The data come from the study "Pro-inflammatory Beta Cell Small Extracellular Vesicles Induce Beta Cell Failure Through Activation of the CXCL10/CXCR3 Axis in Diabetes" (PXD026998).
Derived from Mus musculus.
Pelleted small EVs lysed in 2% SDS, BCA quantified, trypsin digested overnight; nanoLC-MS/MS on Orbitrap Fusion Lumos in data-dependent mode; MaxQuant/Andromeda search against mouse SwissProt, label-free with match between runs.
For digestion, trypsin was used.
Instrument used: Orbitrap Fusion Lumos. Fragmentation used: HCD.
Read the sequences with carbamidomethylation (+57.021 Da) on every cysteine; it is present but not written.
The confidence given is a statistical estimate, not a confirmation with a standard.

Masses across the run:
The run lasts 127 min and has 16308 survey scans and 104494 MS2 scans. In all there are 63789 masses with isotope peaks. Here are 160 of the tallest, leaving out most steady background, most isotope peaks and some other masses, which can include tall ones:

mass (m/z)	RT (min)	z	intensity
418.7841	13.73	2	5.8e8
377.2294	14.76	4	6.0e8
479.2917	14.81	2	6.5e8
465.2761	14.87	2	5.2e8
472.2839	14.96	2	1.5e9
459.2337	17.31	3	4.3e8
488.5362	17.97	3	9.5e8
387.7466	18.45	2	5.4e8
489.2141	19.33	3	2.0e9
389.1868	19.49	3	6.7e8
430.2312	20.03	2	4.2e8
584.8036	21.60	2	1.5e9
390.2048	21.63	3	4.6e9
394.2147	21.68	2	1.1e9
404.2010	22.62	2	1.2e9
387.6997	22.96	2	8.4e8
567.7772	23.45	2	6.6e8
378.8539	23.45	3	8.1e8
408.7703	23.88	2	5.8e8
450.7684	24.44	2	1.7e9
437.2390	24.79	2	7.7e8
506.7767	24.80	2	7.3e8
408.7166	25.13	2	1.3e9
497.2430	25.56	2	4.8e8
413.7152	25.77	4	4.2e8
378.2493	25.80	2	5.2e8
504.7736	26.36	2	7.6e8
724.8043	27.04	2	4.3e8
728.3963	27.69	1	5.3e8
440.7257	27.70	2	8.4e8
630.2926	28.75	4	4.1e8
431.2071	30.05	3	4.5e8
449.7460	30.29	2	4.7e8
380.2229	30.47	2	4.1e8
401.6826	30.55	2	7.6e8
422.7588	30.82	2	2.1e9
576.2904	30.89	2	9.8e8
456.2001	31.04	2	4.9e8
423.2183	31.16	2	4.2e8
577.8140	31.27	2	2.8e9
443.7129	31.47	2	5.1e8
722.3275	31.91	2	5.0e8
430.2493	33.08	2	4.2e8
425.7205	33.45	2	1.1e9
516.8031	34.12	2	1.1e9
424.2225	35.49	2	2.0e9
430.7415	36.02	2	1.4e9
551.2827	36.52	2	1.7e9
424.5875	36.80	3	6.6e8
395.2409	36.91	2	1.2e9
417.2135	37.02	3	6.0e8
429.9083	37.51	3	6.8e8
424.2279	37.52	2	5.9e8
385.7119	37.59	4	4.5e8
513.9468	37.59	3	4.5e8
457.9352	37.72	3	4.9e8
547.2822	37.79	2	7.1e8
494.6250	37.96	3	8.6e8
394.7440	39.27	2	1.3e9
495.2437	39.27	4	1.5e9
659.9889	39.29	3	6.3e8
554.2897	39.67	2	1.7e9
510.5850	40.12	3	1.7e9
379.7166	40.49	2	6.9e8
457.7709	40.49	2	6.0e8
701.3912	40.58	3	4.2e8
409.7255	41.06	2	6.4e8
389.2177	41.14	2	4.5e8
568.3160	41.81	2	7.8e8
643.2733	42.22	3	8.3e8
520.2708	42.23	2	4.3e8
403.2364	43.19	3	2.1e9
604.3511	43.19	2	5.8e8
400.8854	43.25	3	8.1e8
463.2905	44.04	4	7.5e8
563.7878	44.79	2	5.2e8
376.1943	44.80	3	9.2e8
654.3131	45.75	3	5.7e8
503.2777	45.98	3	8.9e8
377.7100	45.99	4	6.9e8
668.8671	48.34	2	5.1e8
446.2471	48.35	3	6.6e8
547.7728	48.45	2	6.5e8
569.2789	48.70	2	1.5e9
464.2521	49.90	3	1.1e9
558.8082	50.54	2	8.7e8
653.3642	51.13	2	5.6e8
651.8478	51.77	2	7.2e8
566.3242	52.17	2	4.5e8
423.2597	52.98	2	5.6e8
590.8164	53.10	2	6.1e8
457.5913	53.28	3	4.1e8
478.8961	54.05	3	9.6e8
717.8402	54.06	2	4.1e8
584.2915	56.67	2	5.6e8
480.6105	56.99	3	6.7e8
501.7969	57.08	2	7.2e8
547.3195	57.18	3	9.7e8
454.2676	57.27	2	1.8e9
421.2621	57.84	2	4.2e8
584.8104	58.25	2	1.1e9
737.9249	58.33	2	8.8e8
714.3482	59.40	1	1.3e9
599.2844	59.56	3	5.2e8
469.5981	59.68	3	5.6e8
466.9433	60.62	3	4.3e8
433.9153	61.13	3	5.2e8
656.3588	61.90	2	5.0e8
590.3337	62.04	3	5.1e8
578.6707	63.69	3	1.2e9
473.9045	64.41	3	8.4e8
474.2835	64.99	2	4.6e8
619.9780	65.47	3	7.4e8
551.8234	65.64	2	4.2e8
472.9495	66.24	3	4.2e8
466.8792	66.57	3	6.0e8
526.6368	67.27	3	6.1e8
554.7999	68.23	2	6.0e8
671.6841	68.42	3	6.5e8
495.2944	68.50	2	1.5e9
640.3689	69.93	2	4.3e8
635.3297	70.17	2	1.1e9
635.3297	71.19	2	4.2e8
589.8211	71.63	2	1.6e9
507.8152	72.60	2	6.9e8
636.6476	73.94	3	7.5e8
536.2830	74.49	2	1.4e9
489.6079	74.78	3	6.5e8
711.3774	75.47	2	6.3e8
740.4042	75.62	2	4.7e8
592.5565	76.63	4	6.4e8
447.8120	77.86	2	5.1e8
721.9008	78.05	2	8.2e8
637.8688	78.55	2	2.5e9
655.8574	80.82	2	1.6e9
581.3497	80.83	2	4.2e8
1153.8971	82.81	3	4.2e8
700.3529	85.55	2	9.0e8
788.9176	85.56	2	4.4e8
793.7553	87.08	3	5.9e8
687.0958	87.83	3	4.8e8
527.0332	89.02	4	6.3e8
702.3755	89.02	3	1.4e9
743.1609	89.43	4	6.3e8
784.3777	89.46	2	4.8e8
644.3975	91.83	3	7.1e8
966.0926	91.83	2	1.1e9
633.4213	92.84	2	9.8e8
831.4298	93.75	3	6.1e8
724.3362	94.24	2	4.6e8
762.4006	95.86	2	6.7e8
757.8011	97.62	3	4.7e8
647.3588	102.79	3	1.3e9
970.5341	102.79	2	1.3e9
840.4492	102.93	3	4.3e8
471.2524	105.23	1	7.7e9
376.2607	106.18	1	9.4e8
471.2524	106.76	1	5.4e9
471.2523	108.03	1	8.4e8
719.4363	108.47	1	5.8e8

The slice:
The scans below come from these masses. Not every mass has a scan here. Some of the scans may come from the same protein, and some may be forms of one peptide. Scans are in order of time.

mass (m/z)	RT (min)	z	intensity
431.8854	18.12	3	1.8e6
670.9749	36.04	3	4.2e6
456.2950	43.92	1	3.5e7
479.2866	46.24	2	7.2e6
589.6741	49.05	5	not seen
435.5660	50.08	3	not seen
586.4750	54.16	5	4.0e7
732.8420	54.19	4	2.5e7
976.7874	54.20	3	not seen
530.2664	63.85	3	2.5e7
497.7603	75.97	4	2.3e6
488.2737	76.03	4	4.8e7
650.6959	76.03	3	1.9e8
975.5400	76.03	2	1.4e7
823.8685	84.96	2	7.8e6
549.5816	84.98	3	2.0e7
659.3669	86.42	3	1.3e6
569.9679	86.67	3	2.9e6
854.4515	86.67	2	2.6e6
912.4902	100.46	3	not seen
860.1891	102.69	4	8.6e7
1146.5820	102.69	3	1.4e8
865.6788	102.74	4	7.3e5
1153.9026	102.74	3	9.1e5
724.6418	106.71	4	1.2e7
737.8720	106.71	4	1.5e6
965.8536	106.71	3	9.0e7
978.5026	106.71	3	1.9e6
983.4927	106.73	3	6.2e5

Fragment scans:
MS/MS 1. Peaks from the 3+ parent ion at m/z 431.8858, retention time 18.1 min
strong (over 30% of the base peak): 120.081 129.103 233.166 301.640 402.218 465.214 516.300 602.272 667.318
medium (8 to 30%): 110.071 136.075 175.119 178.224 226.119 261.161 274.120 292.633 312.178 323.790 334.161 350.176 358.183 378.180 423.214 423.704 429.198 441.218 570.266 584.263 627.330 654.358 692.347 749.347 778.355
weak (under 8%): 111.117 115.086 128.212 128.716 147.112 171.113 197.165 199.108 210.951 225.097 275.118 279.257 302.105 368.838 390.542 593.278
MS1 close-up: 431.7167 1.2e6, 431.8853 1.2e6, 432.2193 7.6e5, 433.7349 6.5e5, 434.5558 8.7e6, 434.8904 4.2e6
Peak identities: y(1) +R 175.12; y(2) +H 312.18; y(3) +E 441.22; y(4) +E 570.27; y(5) +P 667.32; y(5)²⁺ 334.16; b(3) +KIC 402.22; b(5) +PQ 627.33; y(3)-H2O 423.21; y(6)-NH3 778.36; imm H 110.07
Proposed peptide: KICPQPEEHR - 0.99

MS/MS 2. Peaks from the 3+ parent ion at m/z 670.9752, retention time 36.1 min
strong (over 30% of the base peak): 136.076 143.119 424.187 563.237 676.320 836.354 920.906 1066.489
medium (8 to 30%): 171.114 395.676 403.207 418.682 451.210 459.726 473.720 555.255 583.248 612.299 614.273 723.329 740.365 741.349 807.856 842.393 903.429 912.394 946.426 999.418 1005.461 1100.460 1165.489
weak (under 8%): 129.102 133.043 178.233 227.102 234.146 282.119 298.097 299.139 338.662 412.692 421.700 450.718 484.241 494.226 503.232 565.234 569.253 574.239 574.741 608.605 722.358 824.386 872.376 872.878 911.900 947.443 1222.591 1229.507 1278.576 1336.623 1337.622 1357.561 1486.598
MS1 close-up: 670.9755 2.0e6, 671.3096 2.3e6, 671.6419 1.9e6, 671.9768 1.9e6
Peak identities: y(4) 403.21; y(5) +C 563.24; y(5)²⁺ 282.12; y(6) +I 676.32; y(6)²⁺ 338.66; y(7) +C 836.35; y(7)²⁺ 418.68; y(8) +Y 999.42; y(9) +T 1100.46; y(10) +E 1229.51; y(11) +Q 1357.56; y(12) +E 1486.60; y(13)²⁺ +K 807.86; y(14)²⁺ +E 872.38; y(15)²⁺ +P 920.91; y(15)³⁺ 614.27; b(2) +AV 171.11; y(15)-H2O²⁺ 911.90; y(15)-NH3²⁺ 912.39; a(2) 143.12; int PE 227.10; int PEKE 484.24; int PEKEQ 612.30; imm C(cam) 133.04; imm Y 136.08; y(14)²⁺ 13C 872.88
Proposed peptide: AVPEKEQETYCICGNGR - 0.99

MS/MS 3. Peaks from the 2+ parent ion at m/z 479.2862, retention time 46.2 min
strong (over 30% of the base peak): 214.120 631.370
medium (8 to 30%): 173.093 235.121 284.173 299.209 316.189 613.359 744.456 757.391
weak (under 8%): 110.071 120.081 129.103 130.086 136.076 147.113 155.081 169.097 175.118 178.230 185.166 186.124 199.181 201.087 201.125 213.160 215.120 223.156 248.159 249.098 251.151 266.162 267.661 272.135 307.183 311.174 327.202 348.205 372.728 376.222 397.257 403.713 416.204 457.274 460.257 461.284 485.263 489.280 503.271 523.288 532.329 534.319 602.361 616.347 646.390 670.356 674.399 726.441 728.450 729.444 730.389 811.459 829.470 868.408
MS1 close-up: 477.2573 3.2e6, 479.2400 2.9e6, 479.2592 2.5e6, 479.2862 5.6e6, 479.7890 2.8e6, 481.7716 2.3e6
Peak identities: y(1) +K 147.11; y(2) +H 284.17; y(3) +I 397.26; y(4) +H 534.32; y(4)²⁺ 267.66; y(5) +P 631.37; y(5)²⁺ 316.19; y(6) +I 744.46; y(6)²⁺ 372.73; b(3) +GGV 214.12; b(4) +I 327.20; b(7) +PHI 674.40; b(8) +H 811.46; y(1)-H2O 129.10; y(1)-NH3 130.09; y(2)-H2O 266.16; a(3) 186.12; a(4) 299.21; int VI-CO 185.17; int VI 213.16; int HI-CO 223.16; int PH 235.12; int HI 251.15; int IPH 348.21; int PHIH 485.26; imm H 110.07
Proposed peptide: GGVIPHIHK - 0.99
Protein: Histone H2A.Z (H2az1, P0C0S6) (or a close relative)

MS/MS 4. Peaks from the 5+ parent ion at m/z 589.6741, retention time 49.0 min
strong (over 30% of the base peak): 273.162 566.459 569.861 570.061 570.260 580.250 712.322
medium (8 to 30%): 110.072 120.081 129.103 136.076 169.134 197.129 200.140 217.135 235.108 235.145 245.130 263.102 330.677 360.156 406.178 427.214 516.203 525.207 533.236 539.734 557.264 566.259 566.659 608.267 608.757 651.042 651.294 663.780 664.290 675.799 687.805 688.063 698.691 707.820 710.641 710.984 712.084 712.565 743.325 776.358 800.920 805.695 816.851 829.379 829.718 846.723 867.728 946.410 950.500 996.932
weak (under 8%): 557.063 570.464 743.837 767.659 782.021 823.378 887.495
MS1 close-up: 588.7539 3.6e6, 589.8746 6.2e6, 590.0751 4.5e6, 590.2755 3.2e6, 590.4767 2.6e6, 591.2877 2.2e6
Peak identities: y(5)²⁺ 273.16; y(6)²⁺ +D 330.68; y(10)²⁺ 539.73; y(10)³⁺ 360.16; y(11)²⁺ +H 608.27; y(13)²⁺ +AQ 707.82; y(14)²⁺ +A 743.33; y(15)²⁺ +M(ox) 816.85; y(18)²⁺ +STA 946.41; y(19)²⁺ +T 996.93; y(20)³⁺ +H 710.64; y(22)³⁺ +TL 782.02; y(23)³⁺ +A 805.70; y(24)³⁺ +A 829.38; y(25)³⁺ +D 867.73; y(27)⁵⁺ +PF 569.86; b(2) +VP 197.13; y(1)-H2O 129.10; y(12)-NH3²⁺ 663.78; a(2) 169.13; imm H 110.07; imm F 120.08; y(27)⁵⁺ 13C 570.06; y(27)⁵⁺ 13C2 570.26; y(27)⁵⁺ 13C3 570.46; y(24)³⁺ 13C 829.72
Proposed peptide: VPFDAATLHTSTAM(ox)AAQHGMDDDGRGQK - 0.99

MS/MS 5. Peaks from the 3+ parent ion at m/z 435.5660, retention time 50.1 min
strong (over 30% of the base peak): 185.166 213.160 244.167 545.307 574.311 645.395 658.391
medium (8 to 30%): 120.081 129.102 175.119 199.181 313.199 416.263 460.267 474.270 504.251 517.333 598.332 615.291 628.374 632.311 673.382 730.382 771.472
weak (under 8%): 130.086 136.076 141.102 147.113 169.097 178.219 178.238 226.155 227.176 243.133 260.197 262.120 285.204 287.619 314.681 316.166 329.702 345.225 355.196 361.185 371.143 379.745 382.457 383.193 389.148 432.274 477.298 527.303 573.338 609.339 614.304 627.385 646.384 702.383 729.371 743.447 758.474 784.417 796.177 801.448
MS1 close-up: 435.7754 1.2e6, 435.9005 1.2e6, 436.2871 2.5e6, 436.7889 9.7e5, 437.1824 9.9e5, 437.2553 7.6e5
Peak identities: y(1) +K 147.11; y(2) +P 244.17; y(4) +ME 504.25; y(5) +Q 632.31; b(3) +RGV 313.20; b(4) +F 460.27; b(5) +N 574.31; b(6) +V 673.38; b(7) +Q 801.45; y(1)-H2O 129.10; y(1)-NH3 130.09; y(2)-H2O 226.16; y(3)-H2O 355.20; y(5)-H2O 614.30; b(7)-NH3 784.42; a(3) 285.20; a(4) 432.27; int QME-H2O 371.14; int QME 389.15; imm F 120.08
Proposed peptide: RGVFNVQMEPK - 0.99
Protein: Eukaryotic translation initiation factor 2 subunit 1 (Eif2s1, Q6ZWX6)

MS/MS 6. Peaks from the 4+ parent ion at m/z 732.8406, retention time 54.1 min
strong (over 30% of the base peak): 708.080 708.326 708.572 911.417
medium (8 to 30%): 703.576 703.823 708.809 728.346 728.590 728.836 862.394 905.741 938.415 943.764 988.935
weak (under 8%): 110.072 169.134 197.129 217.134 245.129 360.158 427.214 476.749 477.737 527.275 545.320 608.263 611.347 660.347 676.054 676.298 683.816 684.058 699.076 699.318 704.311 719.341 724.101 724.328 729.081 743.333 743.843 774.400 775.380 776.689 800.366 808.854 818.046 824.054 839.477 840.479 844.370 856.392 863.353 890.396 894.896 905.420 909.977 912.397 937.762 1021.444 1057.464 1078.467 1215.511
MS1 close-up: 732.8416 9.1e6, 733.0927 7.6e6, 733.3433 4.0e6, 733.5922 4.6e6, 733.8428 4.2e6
Compared with scan 4, this peptide measures about 16.00 Da lighter. Shared peaks include that scan's b(2), y(10)³⁺, y(11)²⁺ and y(14)²⁺. Shifted by that mass, divided by the ion's charge: scan 4's y(15)²⁺ to 808.85, y(18)²⁺ to 938.42, y(19)²⁺ to 988.94, y(22)³⁺ to 776.69, y(23)³⁺ to 800.37.
Peak identities: y(5) 545.32; y(6) +D 660.35; y(7) +D 775.38; y(8) +D 890.40; y(9) +M 1021.44; y(10) +G 1078.47; y(10)³⁺ 360.16; y(11) +H 1215.51; y(11)²⁺ 608.26; y(14)²⁺ +AAQ 743.33; y(15)²⁺ +M 808.85; y(16)²⁺ +A 844.37; y(17)²⁺ +T 894.90; y(18)²⁺ +S 938.42; y(19)²⁺ +T 988.94; y(20)²⁺ +H 1057.46; y(22)³⁺ +TL 776.69; y(23)³⁺ +A 800.37; y(24)³⁺ +A 824.05; y(25)³⁺ +D 862.39; y(26)³⁺ +F 911.42; y(26)⁴⁺ 683.82; y(27)³⁺ +P 943.76; y(27)⁴⁺ 708.08; b(2) +VP 197.13; b(9)²⁺ 476.75; b(10)²⁺ +T 527.28; a(2) 169.13; p-H2O⁴⁺ 728.35; p-NH3⁴⁺ 728.59; imm H 110.07; y(27)⁴⁺ 13C 708.33; y(27)⁴⁺ 13C2 708.57; p-NH3⁴⁺ 13C 728.84; p-NH3⁴⁺ 13C2 729.08
Proposed peptide: VPFDAATLHTSTAMAAQHGMDDDGRGQK - 0.99

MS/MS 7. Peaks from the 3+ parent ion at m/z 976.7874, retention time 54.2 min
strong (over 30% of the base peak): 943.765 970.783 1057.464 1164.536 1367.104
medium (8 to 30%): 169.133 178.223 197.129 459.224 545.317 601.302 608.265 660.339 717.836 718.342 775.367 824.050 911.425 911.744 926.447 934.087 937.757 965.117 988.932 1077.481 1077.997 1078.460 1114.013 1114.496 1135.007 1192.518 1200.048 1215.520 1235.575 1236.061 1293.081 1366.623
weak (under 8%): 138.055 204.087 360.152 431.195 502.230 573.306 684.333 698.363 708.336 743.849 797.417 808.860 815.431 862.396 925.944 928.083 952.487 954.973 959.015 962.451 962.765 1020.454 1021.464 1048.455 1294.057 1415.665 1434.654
The same neutral mass as scan 6, at another charge and at about the same time. Shared peaks include that scan's y(7), y(10), y(11), y(11)²⁺, y(15)²⁺, y(19)²⁺, y(20)²⁺ and y(27)³⁺.
Peak identities: y(5) 545.32; y(6) +D 660.34; y(7) +D 775.37; y(10) +GMD 1078.46; y(11) +H 1215.52; y(11)²⁺ 608.27; y(15)²⁺ 808.86; y(19)²⁺ 988.93; y(20)²⁺ +H 1057.46; y(21)²⁺ +L 1114.01; y(22)²⁺ +T 1164.54; y(23)²⁺ +A 1200.05; y(24)²⁺ +A 1235.58; y(25)²⁺ +D 1293.08; y(26)²⁺ +F 1366.62; y(27)³⁺ +P 943.77; b(2) +VP 197.13; b(4) +FD 459.22; b(6) +AA 601.30; b(8) +TL 815.43; b(9) +H 952.49; b(18)²⁺ 925.94; b(21)²⁺ +GMD 1077.48; b(22)²⁺ +D 1135.01; b(23)²⁺ +D 1192.52; y(20)-H2O²⁺ 1048.46; b(7)-H2O 684.33; b(8)-H2O 797.42; a(2) 169.13; a(6) 573.31; p-H2O³⁺ 970.78; int PFDA 431.20; int PFDAA 502.23; b(18)²⁺ 13C 926.45
Proposed peptide: VPFDAATLHTSTAMAAQHGMDDDGRGQK - 0.99

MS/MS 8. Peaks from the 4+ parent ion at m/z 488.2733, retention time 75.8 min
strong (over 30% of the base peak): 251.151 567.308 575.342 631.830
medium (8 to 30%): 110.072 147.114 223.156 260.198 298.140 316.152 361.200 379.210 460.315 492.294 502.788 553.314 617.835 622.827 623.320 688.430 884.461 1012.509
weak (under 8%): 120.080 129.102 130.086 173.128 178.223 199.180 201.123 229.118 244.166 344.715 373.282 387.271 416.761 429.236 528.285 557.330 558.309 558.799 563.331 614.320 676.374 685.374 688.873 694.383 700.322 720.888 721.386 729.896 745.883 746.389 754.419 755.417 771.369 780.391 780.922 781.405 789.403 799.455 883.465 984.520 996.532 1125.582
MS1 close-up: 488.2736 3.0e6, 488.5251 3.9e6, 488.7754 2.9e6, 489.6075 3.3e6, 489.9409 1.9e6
Peak identities: y(1) +K 147.11; y(2) +I 260.20; y(3) +L 373.28; y(4) +S 460.32; y(5) +D 575.34; y(6) +L 688.43; y(6)²⁺ 344.72; y(12)²⁺ 694.38; y(13)²⁺ +A 729.90; b(2) +HL 251.15; b(3) +Q 379.21; b(4) +L 492.29; b(5) +A 563.33; b(7)²⁺ +IR 416.76; b(9)²⁺ +GD 502.79; b(10)²⁺ +E 567.31; b(11)²⁺ +E 631.83; b(13)²⁺ +LD 745.88; b(14)²⁺ +S 789.40; y(1)-H2O 129.10; y(1)-NH3 130.09; y(5)-H2O 557.33; y(7)-H2O 799.46; y(12)-H2O²⁺ 685.37; y(13)-H2O²⁺ 720.89; y(13)-NH3²⁺ 721.39; b(3)-H2O 361.20; b(10)-NH3²⁺ 558.80; b(11)-H2O²⁺ 622.83; b(11)-NH3²⁺ 623.32; b(14)-H2O²⁺ 780.39; a(2) 223.16; int SL-CO 173.13; int SL 201.12; int LD 229.12; int LDS-H2O 298.14; int LDS 316.15; int LDSL 429.24; imm H 110.07; b(13)²⁺ 13C 746.39
Proposed peptide: HLQLAIRGDEELDSLIK - 0.99
Protein: Histone H2A.Z (H2az1, P0C0S6) (or a close relative)

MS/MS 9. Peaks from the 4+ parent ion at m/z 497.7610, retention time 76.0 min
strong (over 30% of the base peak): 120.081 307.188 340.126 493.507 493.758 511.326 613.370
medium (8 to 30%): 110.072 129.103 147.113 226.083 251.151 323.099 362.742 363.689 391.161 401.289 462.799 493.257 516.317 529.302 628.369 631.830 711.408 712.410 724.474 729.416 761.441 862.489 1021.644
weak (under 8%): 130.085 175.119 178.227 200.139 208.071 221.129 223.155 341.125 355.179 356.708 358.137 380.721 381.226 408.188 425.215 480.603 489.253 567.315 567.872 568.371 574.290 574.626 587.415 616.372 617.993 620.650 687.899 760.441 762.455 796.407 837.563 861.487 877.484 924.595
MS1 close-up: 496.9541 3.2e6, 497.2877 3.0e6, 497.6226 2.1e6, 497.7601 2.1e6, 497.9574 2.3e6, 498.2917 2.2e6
Peak identities: no ion series assigned
Proposed peptide: unassigned

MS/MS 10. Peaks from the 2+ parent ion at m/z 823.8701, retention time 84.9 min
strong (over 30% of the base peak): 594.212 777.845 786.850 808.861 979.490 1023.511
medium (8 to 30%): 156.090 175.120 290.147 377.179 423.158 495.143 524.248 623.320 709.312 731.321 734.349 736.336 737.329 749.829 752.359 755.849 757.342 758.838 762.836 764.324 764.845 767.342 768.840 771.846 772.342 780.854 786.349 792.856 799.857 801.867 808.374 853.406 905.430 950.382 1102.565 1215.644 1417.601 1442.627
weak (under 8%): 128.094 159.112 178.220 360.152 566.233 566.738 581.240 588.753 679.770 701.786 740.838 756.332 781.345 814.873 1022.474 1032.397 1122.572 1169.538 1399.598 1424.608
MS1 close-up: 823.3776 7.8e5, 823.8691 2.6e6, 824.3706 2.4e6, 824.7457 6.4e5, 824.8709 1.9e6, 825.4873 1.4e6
Peak identities: y(1) +R 175.12; y(2) +D 290.15; y(3) +S 377.18; y(4) +F 524.25; y(5) +V 623.32; y(6) +E 752.36; y(7) +T 853.41; y(9) +GI 1023.51; y(10) +V 1122.57; y(3)-NH3 360.15; y(6)-H2O 734.35; y(13)-H2O 1442.63; y(14)-NH3²⁺ 771.85; a(2) 159.11; y(14)-NH3²⁺ 13C 772.34
Proposed peptide: SVLGDVGITEVFSDR with an iron(III) ion in place of three protons (+52.911 Da); the site is not settled - 0.90

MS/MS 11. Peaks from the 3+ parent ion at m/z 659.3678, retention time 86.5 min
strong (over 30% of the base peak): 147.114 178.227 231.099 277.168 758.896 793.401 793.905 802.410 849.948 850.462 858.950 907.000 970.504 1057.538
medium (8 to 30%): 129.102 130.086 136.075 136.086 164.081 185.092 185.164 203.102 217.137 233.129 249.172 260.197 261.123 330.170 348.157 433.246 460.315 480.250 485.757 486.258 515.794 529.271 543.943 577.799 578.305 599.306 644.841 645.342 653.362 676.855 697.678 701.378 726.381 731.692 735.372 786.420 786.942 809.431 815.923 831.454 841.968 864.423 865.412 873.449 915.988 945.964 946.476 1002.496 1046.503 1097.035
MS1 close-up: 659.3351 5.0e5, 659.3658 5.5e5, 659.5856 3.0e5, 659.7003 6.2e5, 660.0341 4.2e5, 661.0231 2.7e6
Compared with scan 8, the neutral mass is about 26.02 Da heavier. The peaks in common include scan 8's y(1), y(2) and y(4). Shifted by that mass, divided by the ion's charge: that scan's b(2) to 277.17, b(9)²⁺ to 515.79, b(11)²⁺ to 644.84, b(13)²⁺ to 758.90, b(14)²⁺ to 802.41.
Peak identities: y(1) +K 147.11; y(2) +I 260.20; y(4) +SL 460.32; y(15)²⁺ 850.46; y(16)²⁺ +L 907.00; b(1) +(+26)-H 164.08; b(2) +L 277.17; b(9)²⁺ 515.79; b(11)²⁺ +EE 644.84; b(12)²⁺ +L 701.38; b(13)²⁺ +D 758.90; b(14)²⁺ +S 802.41; b(15)²⁺ +L 858.95; y(1)-H2O 129.10; y(1)-NH3 130.09; y(15)-NH3²⁺ 841.97; b(14)-H2O²⁺ 793.40; b(14)-NH3²⁺ 793.91; b(15)-H2O²⁺ 849.95; a(1) 136.09; a(2) 249.17; p-H2O³⁺ 653.36; b(11)²⁺ 13C 645.34
Proposed peptide: (+26)-HLQLAIRGDEELDSLIK - 0.70
Protein: Histone H2A.Z (H2az1, P0C0S6) (or a close relative), if the peptide is right

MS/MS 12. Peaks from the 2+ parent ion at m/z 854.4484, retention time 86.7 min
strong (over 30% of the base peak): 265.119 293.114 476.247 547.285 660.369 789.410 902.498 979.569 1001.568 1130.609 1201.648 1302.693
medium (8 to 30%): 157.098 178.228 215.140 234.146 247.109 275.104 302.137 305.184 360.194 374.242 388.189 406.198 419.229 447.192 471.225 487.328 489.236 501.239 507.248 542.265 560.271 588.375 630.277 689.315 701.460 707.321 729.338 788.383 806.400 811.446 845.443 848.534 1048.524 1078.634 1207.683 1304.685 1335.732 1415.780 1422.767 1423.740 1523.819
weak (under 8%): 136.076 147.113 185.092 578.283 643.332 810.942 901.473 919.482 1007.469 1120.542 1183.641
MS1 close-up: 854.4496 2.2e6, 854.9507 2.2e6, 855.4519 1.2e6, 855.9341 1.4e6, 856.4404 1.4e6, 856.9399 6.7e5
Peak identities: y(1) +K 147.11; y(2) +S 234.15; y(3) +A 305.18; y(4) +N 419.23; y(5) +G 476.25; y(6) +A 547.29; y(7) +L 660.37; y(8) +E 789.41; y(9) +L 902.50; y(10) +V 1001.57; y(11) +E 1130.61; y(12) +A 1201.65; y(13) +T 1302.69; y(14) +L 1415.78; b(2) +EY 293.11; b(3) +L 406.20; b(4) +T 507.25; b(5) +A 578.28; b(6) +E 707.32; b(7) +V 806.40; b(8) +L 919.48; b(9) +E 1048.52; y(12)-H2O 1183.64; b(2)-H2O 275.10; b(3)-H2O 388.19; b(4)-H2O 489.24; b(5)-H2O 560.27; b(6)-H2O 689.32; b(7)-H2O 788.38; b(8)-H2O 901.47; a(2) 265.12; p-H2O²⁺ 845.44; int LT 215.14; int TAE 302.14; imm Y 136.08
Proposed peptide: EYLTAEVLELAGNASK - 0.99
Protein: Histone H2A.Z (H2az1, P0C0S6) (or a close relative)

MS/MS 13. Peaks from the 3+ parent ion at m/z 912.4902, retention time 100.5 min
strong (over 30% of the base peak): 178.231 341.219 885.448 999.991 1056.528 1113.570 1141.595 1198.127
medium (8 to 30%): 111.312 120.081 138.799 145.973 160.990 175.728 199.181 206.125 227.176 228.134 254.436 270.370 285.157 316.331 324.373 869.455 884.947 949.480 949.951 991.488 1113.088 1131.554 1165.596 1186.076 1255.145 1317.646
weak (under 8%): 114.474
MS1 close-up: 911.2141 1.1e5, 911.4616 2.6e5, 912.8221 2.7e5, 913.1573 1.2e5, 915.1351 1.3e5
Peak identities: y(10) 1131.55; y(16)²⁺ 884.95; y(18)²⁺ +TE 999.99; y(19)²⁺ +I 1056.53; y(20)²⁺ +L 1113.09; y(21)²⁺ +G 1141.60; y(22)²⁺ +L 1198.13; y(23)²⁺ +N 1255.15; b(2) +LL 227.18; b(3) +N 341.22; y(18)-NH3²⁺ 991.49; b(22)-H2O²⁺ 1165.60; a(2) 199.18; int LN 228.13; int NLG 285.16; y(16)²⁺ 13C 885.45
Proposed peptide: LLNLGLITESQAHTLEDEVAEALQK - 0.90
Protein: Secretogranin-3 (Scg3, P47867)

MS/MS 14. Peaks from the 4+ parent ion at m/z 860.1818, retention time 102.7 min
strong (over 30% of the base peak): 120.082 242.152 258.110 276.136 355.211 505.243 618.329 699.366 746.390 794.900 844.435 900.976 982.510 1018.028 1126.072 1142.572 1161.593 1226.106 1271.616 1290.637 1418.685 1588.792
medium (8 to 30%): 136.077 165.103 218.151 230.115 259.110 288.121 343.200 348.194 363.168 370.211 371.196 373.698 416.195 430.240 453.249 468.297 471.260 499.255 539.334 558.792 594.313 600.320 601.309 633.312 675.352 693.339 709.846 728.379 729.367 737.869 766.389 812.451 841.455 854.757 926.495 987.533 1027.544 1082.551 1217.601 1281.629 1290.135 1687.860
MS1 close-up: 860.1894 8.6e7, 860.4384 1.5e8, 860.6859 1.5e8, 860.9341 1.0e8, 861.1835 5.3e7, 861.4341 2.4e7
Peak identities: y(2) +AK 218.15; y(3) +H 355.21; y(4) +I 468.30; y(5) +A 539.33; y(6) +C 699.37; y(7) +L 812.45; y(8) +N 926.50; y(9) +T 1027.54; y(10) +D 1142.57; y(11) +E 1271.62; y(12) +F 1418.69; y(12)²⁺ 709.85; y(13)²⁺ +L 766.39; y(14) +G 1588.79; y(14)²⁺ 794.90; y(15) +V 1687.86; y(15)²⁺ 844.44; y(16)²⁺ +L 900.98; y(17)²⁺ +Y 982.51; y(18)²⁺ +A 1018.03; y(19)²⁺ +E 1082.55; y(20)²⁺ +S 1126.07; y(21)²⁺ +A 1161.59; y(22)²⁺ +E 1226.11; y(23)²⁺ +Q 1290.14; b(2) +FQ 276.14; b(3) +S 363.17; b(5) +AA 505.24; b(6) +I 618.33; b(7) +G 675.35; b(8) +A 746.39; b(10) +LQ 987.53; y(22)-NH3²⁺ 1217.60; y(23)-NH3²⁺ 1281.63; b(2)-NH3 259.11; b(4)-H2O 416.20; b(6)-H2O 600.32; b(6)-NH3 601.31; b(8)-H2O 728.38; b(8)-NH3 729.37; b(9)-H2O 841.46; int SAA 230.12; int LQ 242.15; int QE 258.11; int EAS 288.12; int SAAI 343.20; int AYL 348.19; int GALQ 370.21; int LQE 371.20; imm F 120.08; imm Y 136.08; y(23)²⁺ 13C 1290.64
Proposed peptide: FQSAAIGALQEASEAYLVGLFEDTNLCAIHAK - 0.99
Protein: Histone H3.3 (H3-3a, P84244) (or a close relative)

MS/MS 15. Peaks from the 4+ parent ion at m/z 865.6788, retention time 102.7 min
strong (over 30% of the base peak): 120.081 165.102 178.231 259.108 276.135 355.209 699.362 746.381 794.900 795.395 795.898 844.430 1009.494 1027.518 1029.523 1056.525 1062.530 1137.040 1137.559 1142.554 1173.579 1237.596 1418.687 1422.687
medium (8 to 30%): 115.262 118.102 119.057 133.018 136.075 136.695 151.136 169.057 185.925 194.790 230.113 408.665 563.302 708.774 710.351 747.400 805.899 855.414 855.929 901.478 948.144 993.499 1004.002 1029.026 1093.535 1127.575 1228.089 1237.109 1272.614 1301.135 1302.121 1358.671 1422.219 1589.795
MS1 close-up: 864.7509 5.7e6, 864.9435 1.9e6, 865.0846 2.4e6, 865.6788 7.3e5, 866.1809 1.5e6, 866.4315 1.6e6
Against scan 14, the neutral mass is about 21.99 Da heavier. Recurring here: that scan's b(2), b(8), y(3), y(6) and y(10). Shifted by that mass, divided by the ion's charge: that scan's y(14)²⁺ to 805.90, y(15)²⁺ to 855.41, y(17)²⁺ to 993.50, y(18)²⁺ to 1029.03, y(19)²⁺ to 1093.54.
Peak identities: y(3) +HAK 355.21; y(6) +CAI 699.36; y(9) +TNL 1027.52; y(10) +D 1142.55; y(14)²⁺ 805.90; y(15)²⁺ +V 855.41; y(17)²⁺ +YL 993.50; y(18)²⁺ +A 1029.03; y(19)²⁺ +E 1093.54; y(20)²⁺ +S 1137.04; y(22)²⁺ +EA 1237.11; y(23)²⁺ +Q 1301.14; y(26)³⁺ +GAL 948.14; y(28)³⁺ +AI 1009.49; b(2) +FQ 276.14; b(8) 746.38; y(22)-H2O²⁺ 1228.09; b(2)-NH3 259.11; int SAA 230.11; imm F 120.08; imm Y 136.08; y(18)²⁺ 13C 1029.52
Proposed peptide: FQSAAIGALQEASEAYLVGLFEDTNLCAIHAK and a sodium ion in place of a proton (+21.982 Da), position not fixed by the fragments - 0.90
Protein: Histone H3.3 (H3-3a, P84244) (or a close relative)

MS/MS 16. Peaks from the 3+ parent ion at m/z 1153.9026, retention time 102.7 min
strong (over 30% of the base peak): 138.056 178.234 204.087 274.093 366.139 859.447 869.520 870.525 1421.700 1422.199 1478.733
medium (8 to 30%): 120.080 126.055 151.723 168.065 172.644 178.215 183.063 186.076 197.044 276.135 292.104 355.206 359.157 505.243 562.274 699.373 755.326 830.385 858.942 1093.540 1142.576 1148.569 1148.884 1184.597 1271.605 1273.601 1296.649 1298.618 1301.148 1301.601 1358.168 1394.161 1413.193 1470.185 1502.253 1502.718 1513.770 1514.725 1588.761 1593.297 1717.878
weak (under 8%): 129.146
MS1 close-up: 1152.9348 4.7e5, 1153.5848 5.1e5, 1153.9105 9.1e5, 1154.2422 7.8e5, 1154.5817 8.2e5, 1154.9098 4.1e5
Peak identities: y(3) +HAK 355.21; y(6) +CAI 699.37; y(10) 1142.58; y(11) +E 1271.61; y(14) +GLF 1588.76; y(19)²⁺ 1093.54; y(23)²⁺ 1301.15; y(26)²⁺ +GAL 1421.70; y(28)²⁺ +AI 1513.77; b(2) +FQ 276.14; b(5) +SAA 505.24; y(13)-NH3 1514.73; y(26)-NH3²⁺ 1413.19; imm F 120.08; y(26)²⁺ 13C 1422.20
Proposed peptide: FQSAAIGALQEASEAYLVGLFEDTNLCAIHAK with a sodium ion in place of a proton (+21.982 Da); the site is not settled - 0.40
Protein: Histone H3.3 (H3-3a, P84244) (or a close relative), if the peptide is right

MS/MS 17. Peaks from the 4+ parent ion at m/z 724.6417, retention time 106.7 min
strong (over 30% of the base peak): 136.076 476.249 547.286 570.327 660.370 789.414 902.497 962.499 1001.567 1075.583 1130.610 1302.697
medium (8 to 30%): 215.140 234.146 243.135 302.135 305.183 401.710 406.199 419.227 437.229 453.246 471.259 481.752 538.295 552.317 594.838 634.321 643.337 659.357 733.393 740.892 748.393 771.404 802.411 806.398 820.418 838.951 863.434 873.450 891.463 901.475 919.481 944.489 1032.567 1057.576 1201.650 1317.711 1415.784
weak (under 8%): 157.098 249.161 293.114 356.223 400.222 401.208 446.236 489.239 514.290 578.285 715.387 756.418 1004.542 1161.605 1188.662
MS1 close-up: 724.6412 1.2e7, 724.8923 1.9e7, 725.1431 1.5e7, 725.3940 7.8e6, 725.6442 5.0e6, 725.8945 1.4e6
Compared with scan 12, this peptide measures about 1187.66 Da heavier. Recurring here: that scan's y(7), y(8), y(9), y(10), y(11), y(12), y(13) and y(14).
Peak identities: y(2) +SK 234.15; y(3) +A 305.18; y(4) +N 419.23; y(5) +G 476.25; y(6) +A 547.29; y(7) +L 660.37; y(8) +E 789.41; y(9) +L 902.50; y(10) +V 1001.57; y(11) +E 1130.61; y(12) +A 1201.65; y(13) +T 1302.70; y(14) +L 1415.78; b(2) +VG 157.10; b(5) +ATA 400.22; b(6) +A 471.26; b(7) +V 570.33; b(8) +Y 733.39; b(9) +S 820.42; b(10) +A 891.46; b(11) +A 962.50; b(12) +I 1075.58; b(13) +L 1188.66; b(14) +E 1317.71; y(7)-NH3 643.34; y(8)-H2O 771.40; b(6)-H2O 453.25; b(7)-H2O 552.32; b(8)-H2O 715.39; b(9)-H2O 802.41; b(10)-H2O 873.45; b(11)-H2O 944.49; b(12)-H2O 1057.58; int LT 215.14; int LE 243.14; int EY 293.11; int TAE 302.14; int ILE 356.22; int TAEV 401.21; int LEY 406.20; imm Y 136.08
Proposed peptide: VGATAAVYSAAILEYLTAEVLELAGNASK - 0.99
Protein: Histone H2A.Z (H2az1, P0C0S6) (or a close relative)

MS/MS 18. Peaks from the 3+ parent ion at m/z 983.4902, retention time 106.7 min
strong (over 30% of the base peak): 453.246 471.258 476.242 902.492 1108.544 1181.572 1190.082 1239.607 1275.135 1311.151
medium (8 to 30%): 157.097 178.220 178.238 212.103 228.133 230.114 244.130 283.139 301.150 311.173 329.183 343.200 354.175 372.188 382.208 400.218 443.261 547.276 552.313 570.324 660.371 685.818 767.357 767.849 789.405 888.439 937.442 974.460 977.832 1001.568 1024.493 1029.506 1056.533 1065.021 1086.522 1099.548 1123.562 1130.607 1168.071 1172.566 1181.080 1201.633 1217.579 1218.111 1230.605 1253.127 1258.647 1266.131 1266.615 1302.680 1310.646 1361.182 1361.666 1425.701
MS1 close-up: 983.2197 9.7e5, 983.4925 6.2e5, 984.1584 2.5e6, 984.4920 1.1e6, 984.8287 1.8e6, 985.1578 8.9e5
Compared with scan 17, the neutral mass is about 52.91 Da heavier. The peaks in common include scan 17's y(6), y(7), y(8), y(9), y(10), y(11), y(12) and y(13).
Peak identities: y(5) 476.24; y(6) +A 547.28; y(7) +L 660.37; y(8) +E 789.41; y(9) +L 902.49; y(10) +V 1001.57; y(11) +E 1130.61; y(12) +A 1201.63; y(13) +T 1302.68; y(17)²⁺ 937.44; y(19)²⁺ +AI 1029.51; y(20)²⁺ +A 1065.02; y(21)²⁺ +S 1108.54; y(22)²⁺ +Y 1190.08; y(23)²⁺ +V 1239.61; y(24)²⁺ +A 1275.14; y(25)²⁺ +A 1310.65; y(26)²⁺ +T 1361.18; b(2) +VG 157.10; b(3) +A 228.13; b(4) +T 329.18; b(5) +A 400.22; b(6) +A 471.26; b(7) +V 570.32; y(5)-NH3²⁺ 230.11; y(21)-H2O²⁺ 1099.55; y(22)-H2O²⁺ 1181.08; y(22)-NH3²⁺ 1181.57; y(23)-H2O²⁺ 1230.61; y(24)-H2O²⁺ 1266.13; y(24)-NH3²⁺ 1266.62; b(4)-H2O 311.17; b(5)-H2O 382.21; b(6)-H2O 453.25; b(7)-H2O 552.31; a(6) 443.26; int ATA 244.13; int GATA 301.15; int TAAV 343.20
Proposed peptide: VGATAAVYSAAILEYLTAEVLELAGNASK plus an iron(III) ion in place of three protons (+52.911 Da), site not determined - 0.90
Protein: Histone H2A.Z (H2az1, P0C0S6) (or a close relative)

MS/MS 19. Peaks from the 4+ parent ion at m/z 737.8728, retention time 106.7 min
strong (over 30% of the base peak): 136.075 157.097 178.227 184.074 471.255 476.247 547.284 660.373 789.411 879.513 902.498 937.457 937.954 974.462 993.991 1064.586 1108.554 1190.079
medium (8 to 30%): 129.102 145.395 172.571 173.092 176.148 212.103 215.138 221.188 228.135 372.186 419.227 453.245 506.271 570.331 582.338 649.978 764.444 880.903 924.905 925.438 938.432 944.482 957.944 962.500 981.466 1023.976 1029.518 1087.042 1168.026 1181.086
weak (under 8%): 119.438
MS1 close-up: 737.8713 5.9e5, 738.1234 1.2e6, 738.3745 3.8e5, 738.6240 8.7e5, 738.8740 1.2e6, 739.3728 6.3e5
Same neutral mass as scan 18, in a different charge state and at about the same time. The peaks in common include scan 18's y(6), y(7), y(8), y(9), y(17)²⁺, y(19)²⁺, y(21)²⁺ and y(22)²⁺.
Peak identities: y(4) 419.23; y(5) +G 476.25; y(6) +A 547.28; y(7) +L 660.37; y(8) +E 789.41; y(9) +L 902.50; y(16)²⁺ 880.90; y(17)²⁺ +L 937.46; y(18)²⁺ +I 993.99; y(19)²⁺ +A 1029.52; y(21)²⁺ +SA 1108.55; y(22)²⁺ +Y 1190.08; b(2) +VG 157.10; b(3) +A 228.14; b(6) +TAA 471.26; b(7) +V 570.33; b(11) 962.50; y(22)-H2O²⁺ 1181.09; b(6)-H2O 453.25; b(11)-H2O 944.48; a(2) 129.10; int AT 173.09; int LT 215.14; imm Y 136.08; y(17)²⁺ 13C 937.95
Proposed peptide: VGATAAVYSAAILEYLTAEVLELAGNASK with an iron(III) ion in place of three protons (+52.911 Da) (unlocalised) - 0.90
Protein: Histone H2A.Z (H2az1, P0C0S6) (or a close relative)

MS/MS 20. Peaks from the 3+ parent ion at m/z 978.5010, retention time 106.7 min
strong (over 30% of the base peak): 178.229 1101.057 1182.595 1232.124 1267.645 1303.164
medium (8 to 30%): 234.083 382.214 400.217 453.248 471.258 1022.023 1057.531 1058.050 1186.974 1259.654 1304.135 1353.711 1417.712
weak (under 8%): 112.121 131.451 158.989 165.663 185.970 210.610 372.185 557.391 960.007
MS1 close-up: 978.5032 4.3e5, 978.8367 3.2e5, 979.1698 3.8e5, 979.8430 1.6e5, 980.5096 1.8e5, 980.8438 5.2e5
Peak identities: y(19)²⁺ 1022.02; y(20)²⁺ +A 1057.53; y(21)²⁺ +S 1101.06; y(22)²⁺ +Y 1182.60; y(23)²⁺ +V 1232.12; y(24)²⁺ +A 1267.65; y(25)²⁺ +A 1303.16; y(28)²⁺ +GAT 1417.71; b(5) 400.22; b(6) +A 471.26; b(5)-H2O 382.21; b(6)-H2O 453.25
Proposed peptide: VGATAAVYSAAILEYLTAEVLELAGNASK with a calcium ion in place of two protons (+37.947 Da); the site is not settled - 0.40
Protein: Histone H2A.Z (H2az1, P0C0S6) (or a close relative), if the peptide is right

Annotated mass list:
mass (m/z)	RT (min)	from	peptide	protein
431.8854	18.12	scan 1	KICPQPEEHR	-
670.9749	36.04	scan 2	AVPEKEQETYCICGNGR	-
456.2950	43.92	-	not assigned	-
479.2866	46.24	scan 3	GGVIPHIHK	H2az1 (or a close relative)
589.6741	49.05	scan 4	VPFDAATLHTSTAM(ox)AAQHGMDDDGRGQK	-
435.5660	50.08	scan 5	RGVFNVQMEPK	Eif2s1
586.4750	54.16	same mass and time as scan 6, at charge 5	VPFDAATLHTSTAMAAQHGMDDDGRGQK	-
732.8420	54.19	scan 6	VPFDAATLHTSTAMAAQHGMDDDGRGQK	-
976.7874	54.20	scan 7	VPFDAATLHTSTAMAAQHGMDDDGRGQK	-
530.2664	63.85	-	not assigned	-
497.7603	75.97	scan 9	not assigned	-
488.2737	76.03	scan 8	HLQLAIRGDEELDSLIK	H2az1 (or a close relative)
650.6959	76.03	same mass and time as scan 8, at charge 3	HLQLAIRGDEELDSLIK	H2az1 (or a close relative)
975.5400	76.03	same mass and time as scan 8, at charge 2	HLQLAIRGDEELDSLIK	H2az1 (or a close relative)
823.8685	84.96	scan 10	SVLGDVGITEVFSDR with an iron(III) ion in place of three protons (+52.911 Da) (unlocalised)	-
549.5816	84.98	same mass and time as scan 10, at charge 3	SVLGDVGITEVFSDR, carrying an iron(III) ion in place of three protons (+52.911 Da) at an undetermined site	-
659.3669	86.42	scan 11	(+26)-HLQLAIRGDEELDSLIK (uncertain)	H2az1 (or a close relative), if the peptide is right
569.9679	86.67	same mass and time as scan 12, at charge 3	EYLTAEVLELAGNASK	H2az1 (or a close relative)
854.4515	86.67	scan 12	EYLTAEVLELAGNASK	H2az1 (or a close relative)
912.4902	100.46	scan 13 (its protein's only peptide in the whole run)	LLNLGLITESQAHTLEDEVAEALQK	Scg3 (rests on one peptide)
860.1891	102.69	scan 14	FQSAAIGALQEASEAYLVGLFEDTNLCAIHAK	H3-3a (or a close relative)
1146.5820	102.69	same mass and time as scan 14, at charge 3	FQSAAIGALQEASEAYLVGLFEDTNLCAIHAK	H3-3a (or a close relative)
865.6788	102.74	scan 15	FQSAAIGALQEASEAYLVGLFEDTNLCAIHAK with a sodium ion in place of a proton (+21.982 Da) (unlocalised)	H3-3a (or a close relative)
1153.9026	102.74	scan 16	FQSAAIGALQEASEAYLVGLFEDTNLCAIHAK with a sodium ion in place of a proton (+21.982 Da) (unlocalised) (only a guess)	H3-3a (or a close relative), if the peptide is right
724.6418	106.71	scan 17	VGATAAVYSAAILEYLTAEVLELAGNASK	H2az1 (or a close relative)
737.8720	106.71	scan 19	VGATAAVYSAAILEYLTAEVLELAGNASK + an iron(III) ion in place of three protons (+52.911 Da) (site open)	H2az1 (or a close relative)
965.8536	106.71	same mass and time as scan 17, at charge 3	VGATAAVYSAAILEYLTAEVLELAGNASK	H2az1 (or a close relative)
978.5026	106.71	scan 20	VGATAAVYSAAILEYLTAEVLELAGNASK with a calcium ion in place of two protons (+37.947 Da); the site is not settled (only a guess)	H2az1 (or a close relative), if the peptide is right
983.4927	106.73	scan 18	VGATAAVYSAAILEYLTAEVLELAGNASK plus an iron(III) ion in place of three protons (+52.911 Da), site not determined	H2az1 (or a close relative)

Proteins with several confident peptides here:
- Scans 3, 8, 12, 17, 18 and 19: 4 peptides of Histone H2A.Z (H2az1, P0C0S6). These scans cover residues 47-75, 86-102 and 108-116 of its 128 residues. Each could also come from a close relative. Scans 11 and 20 may belong here too.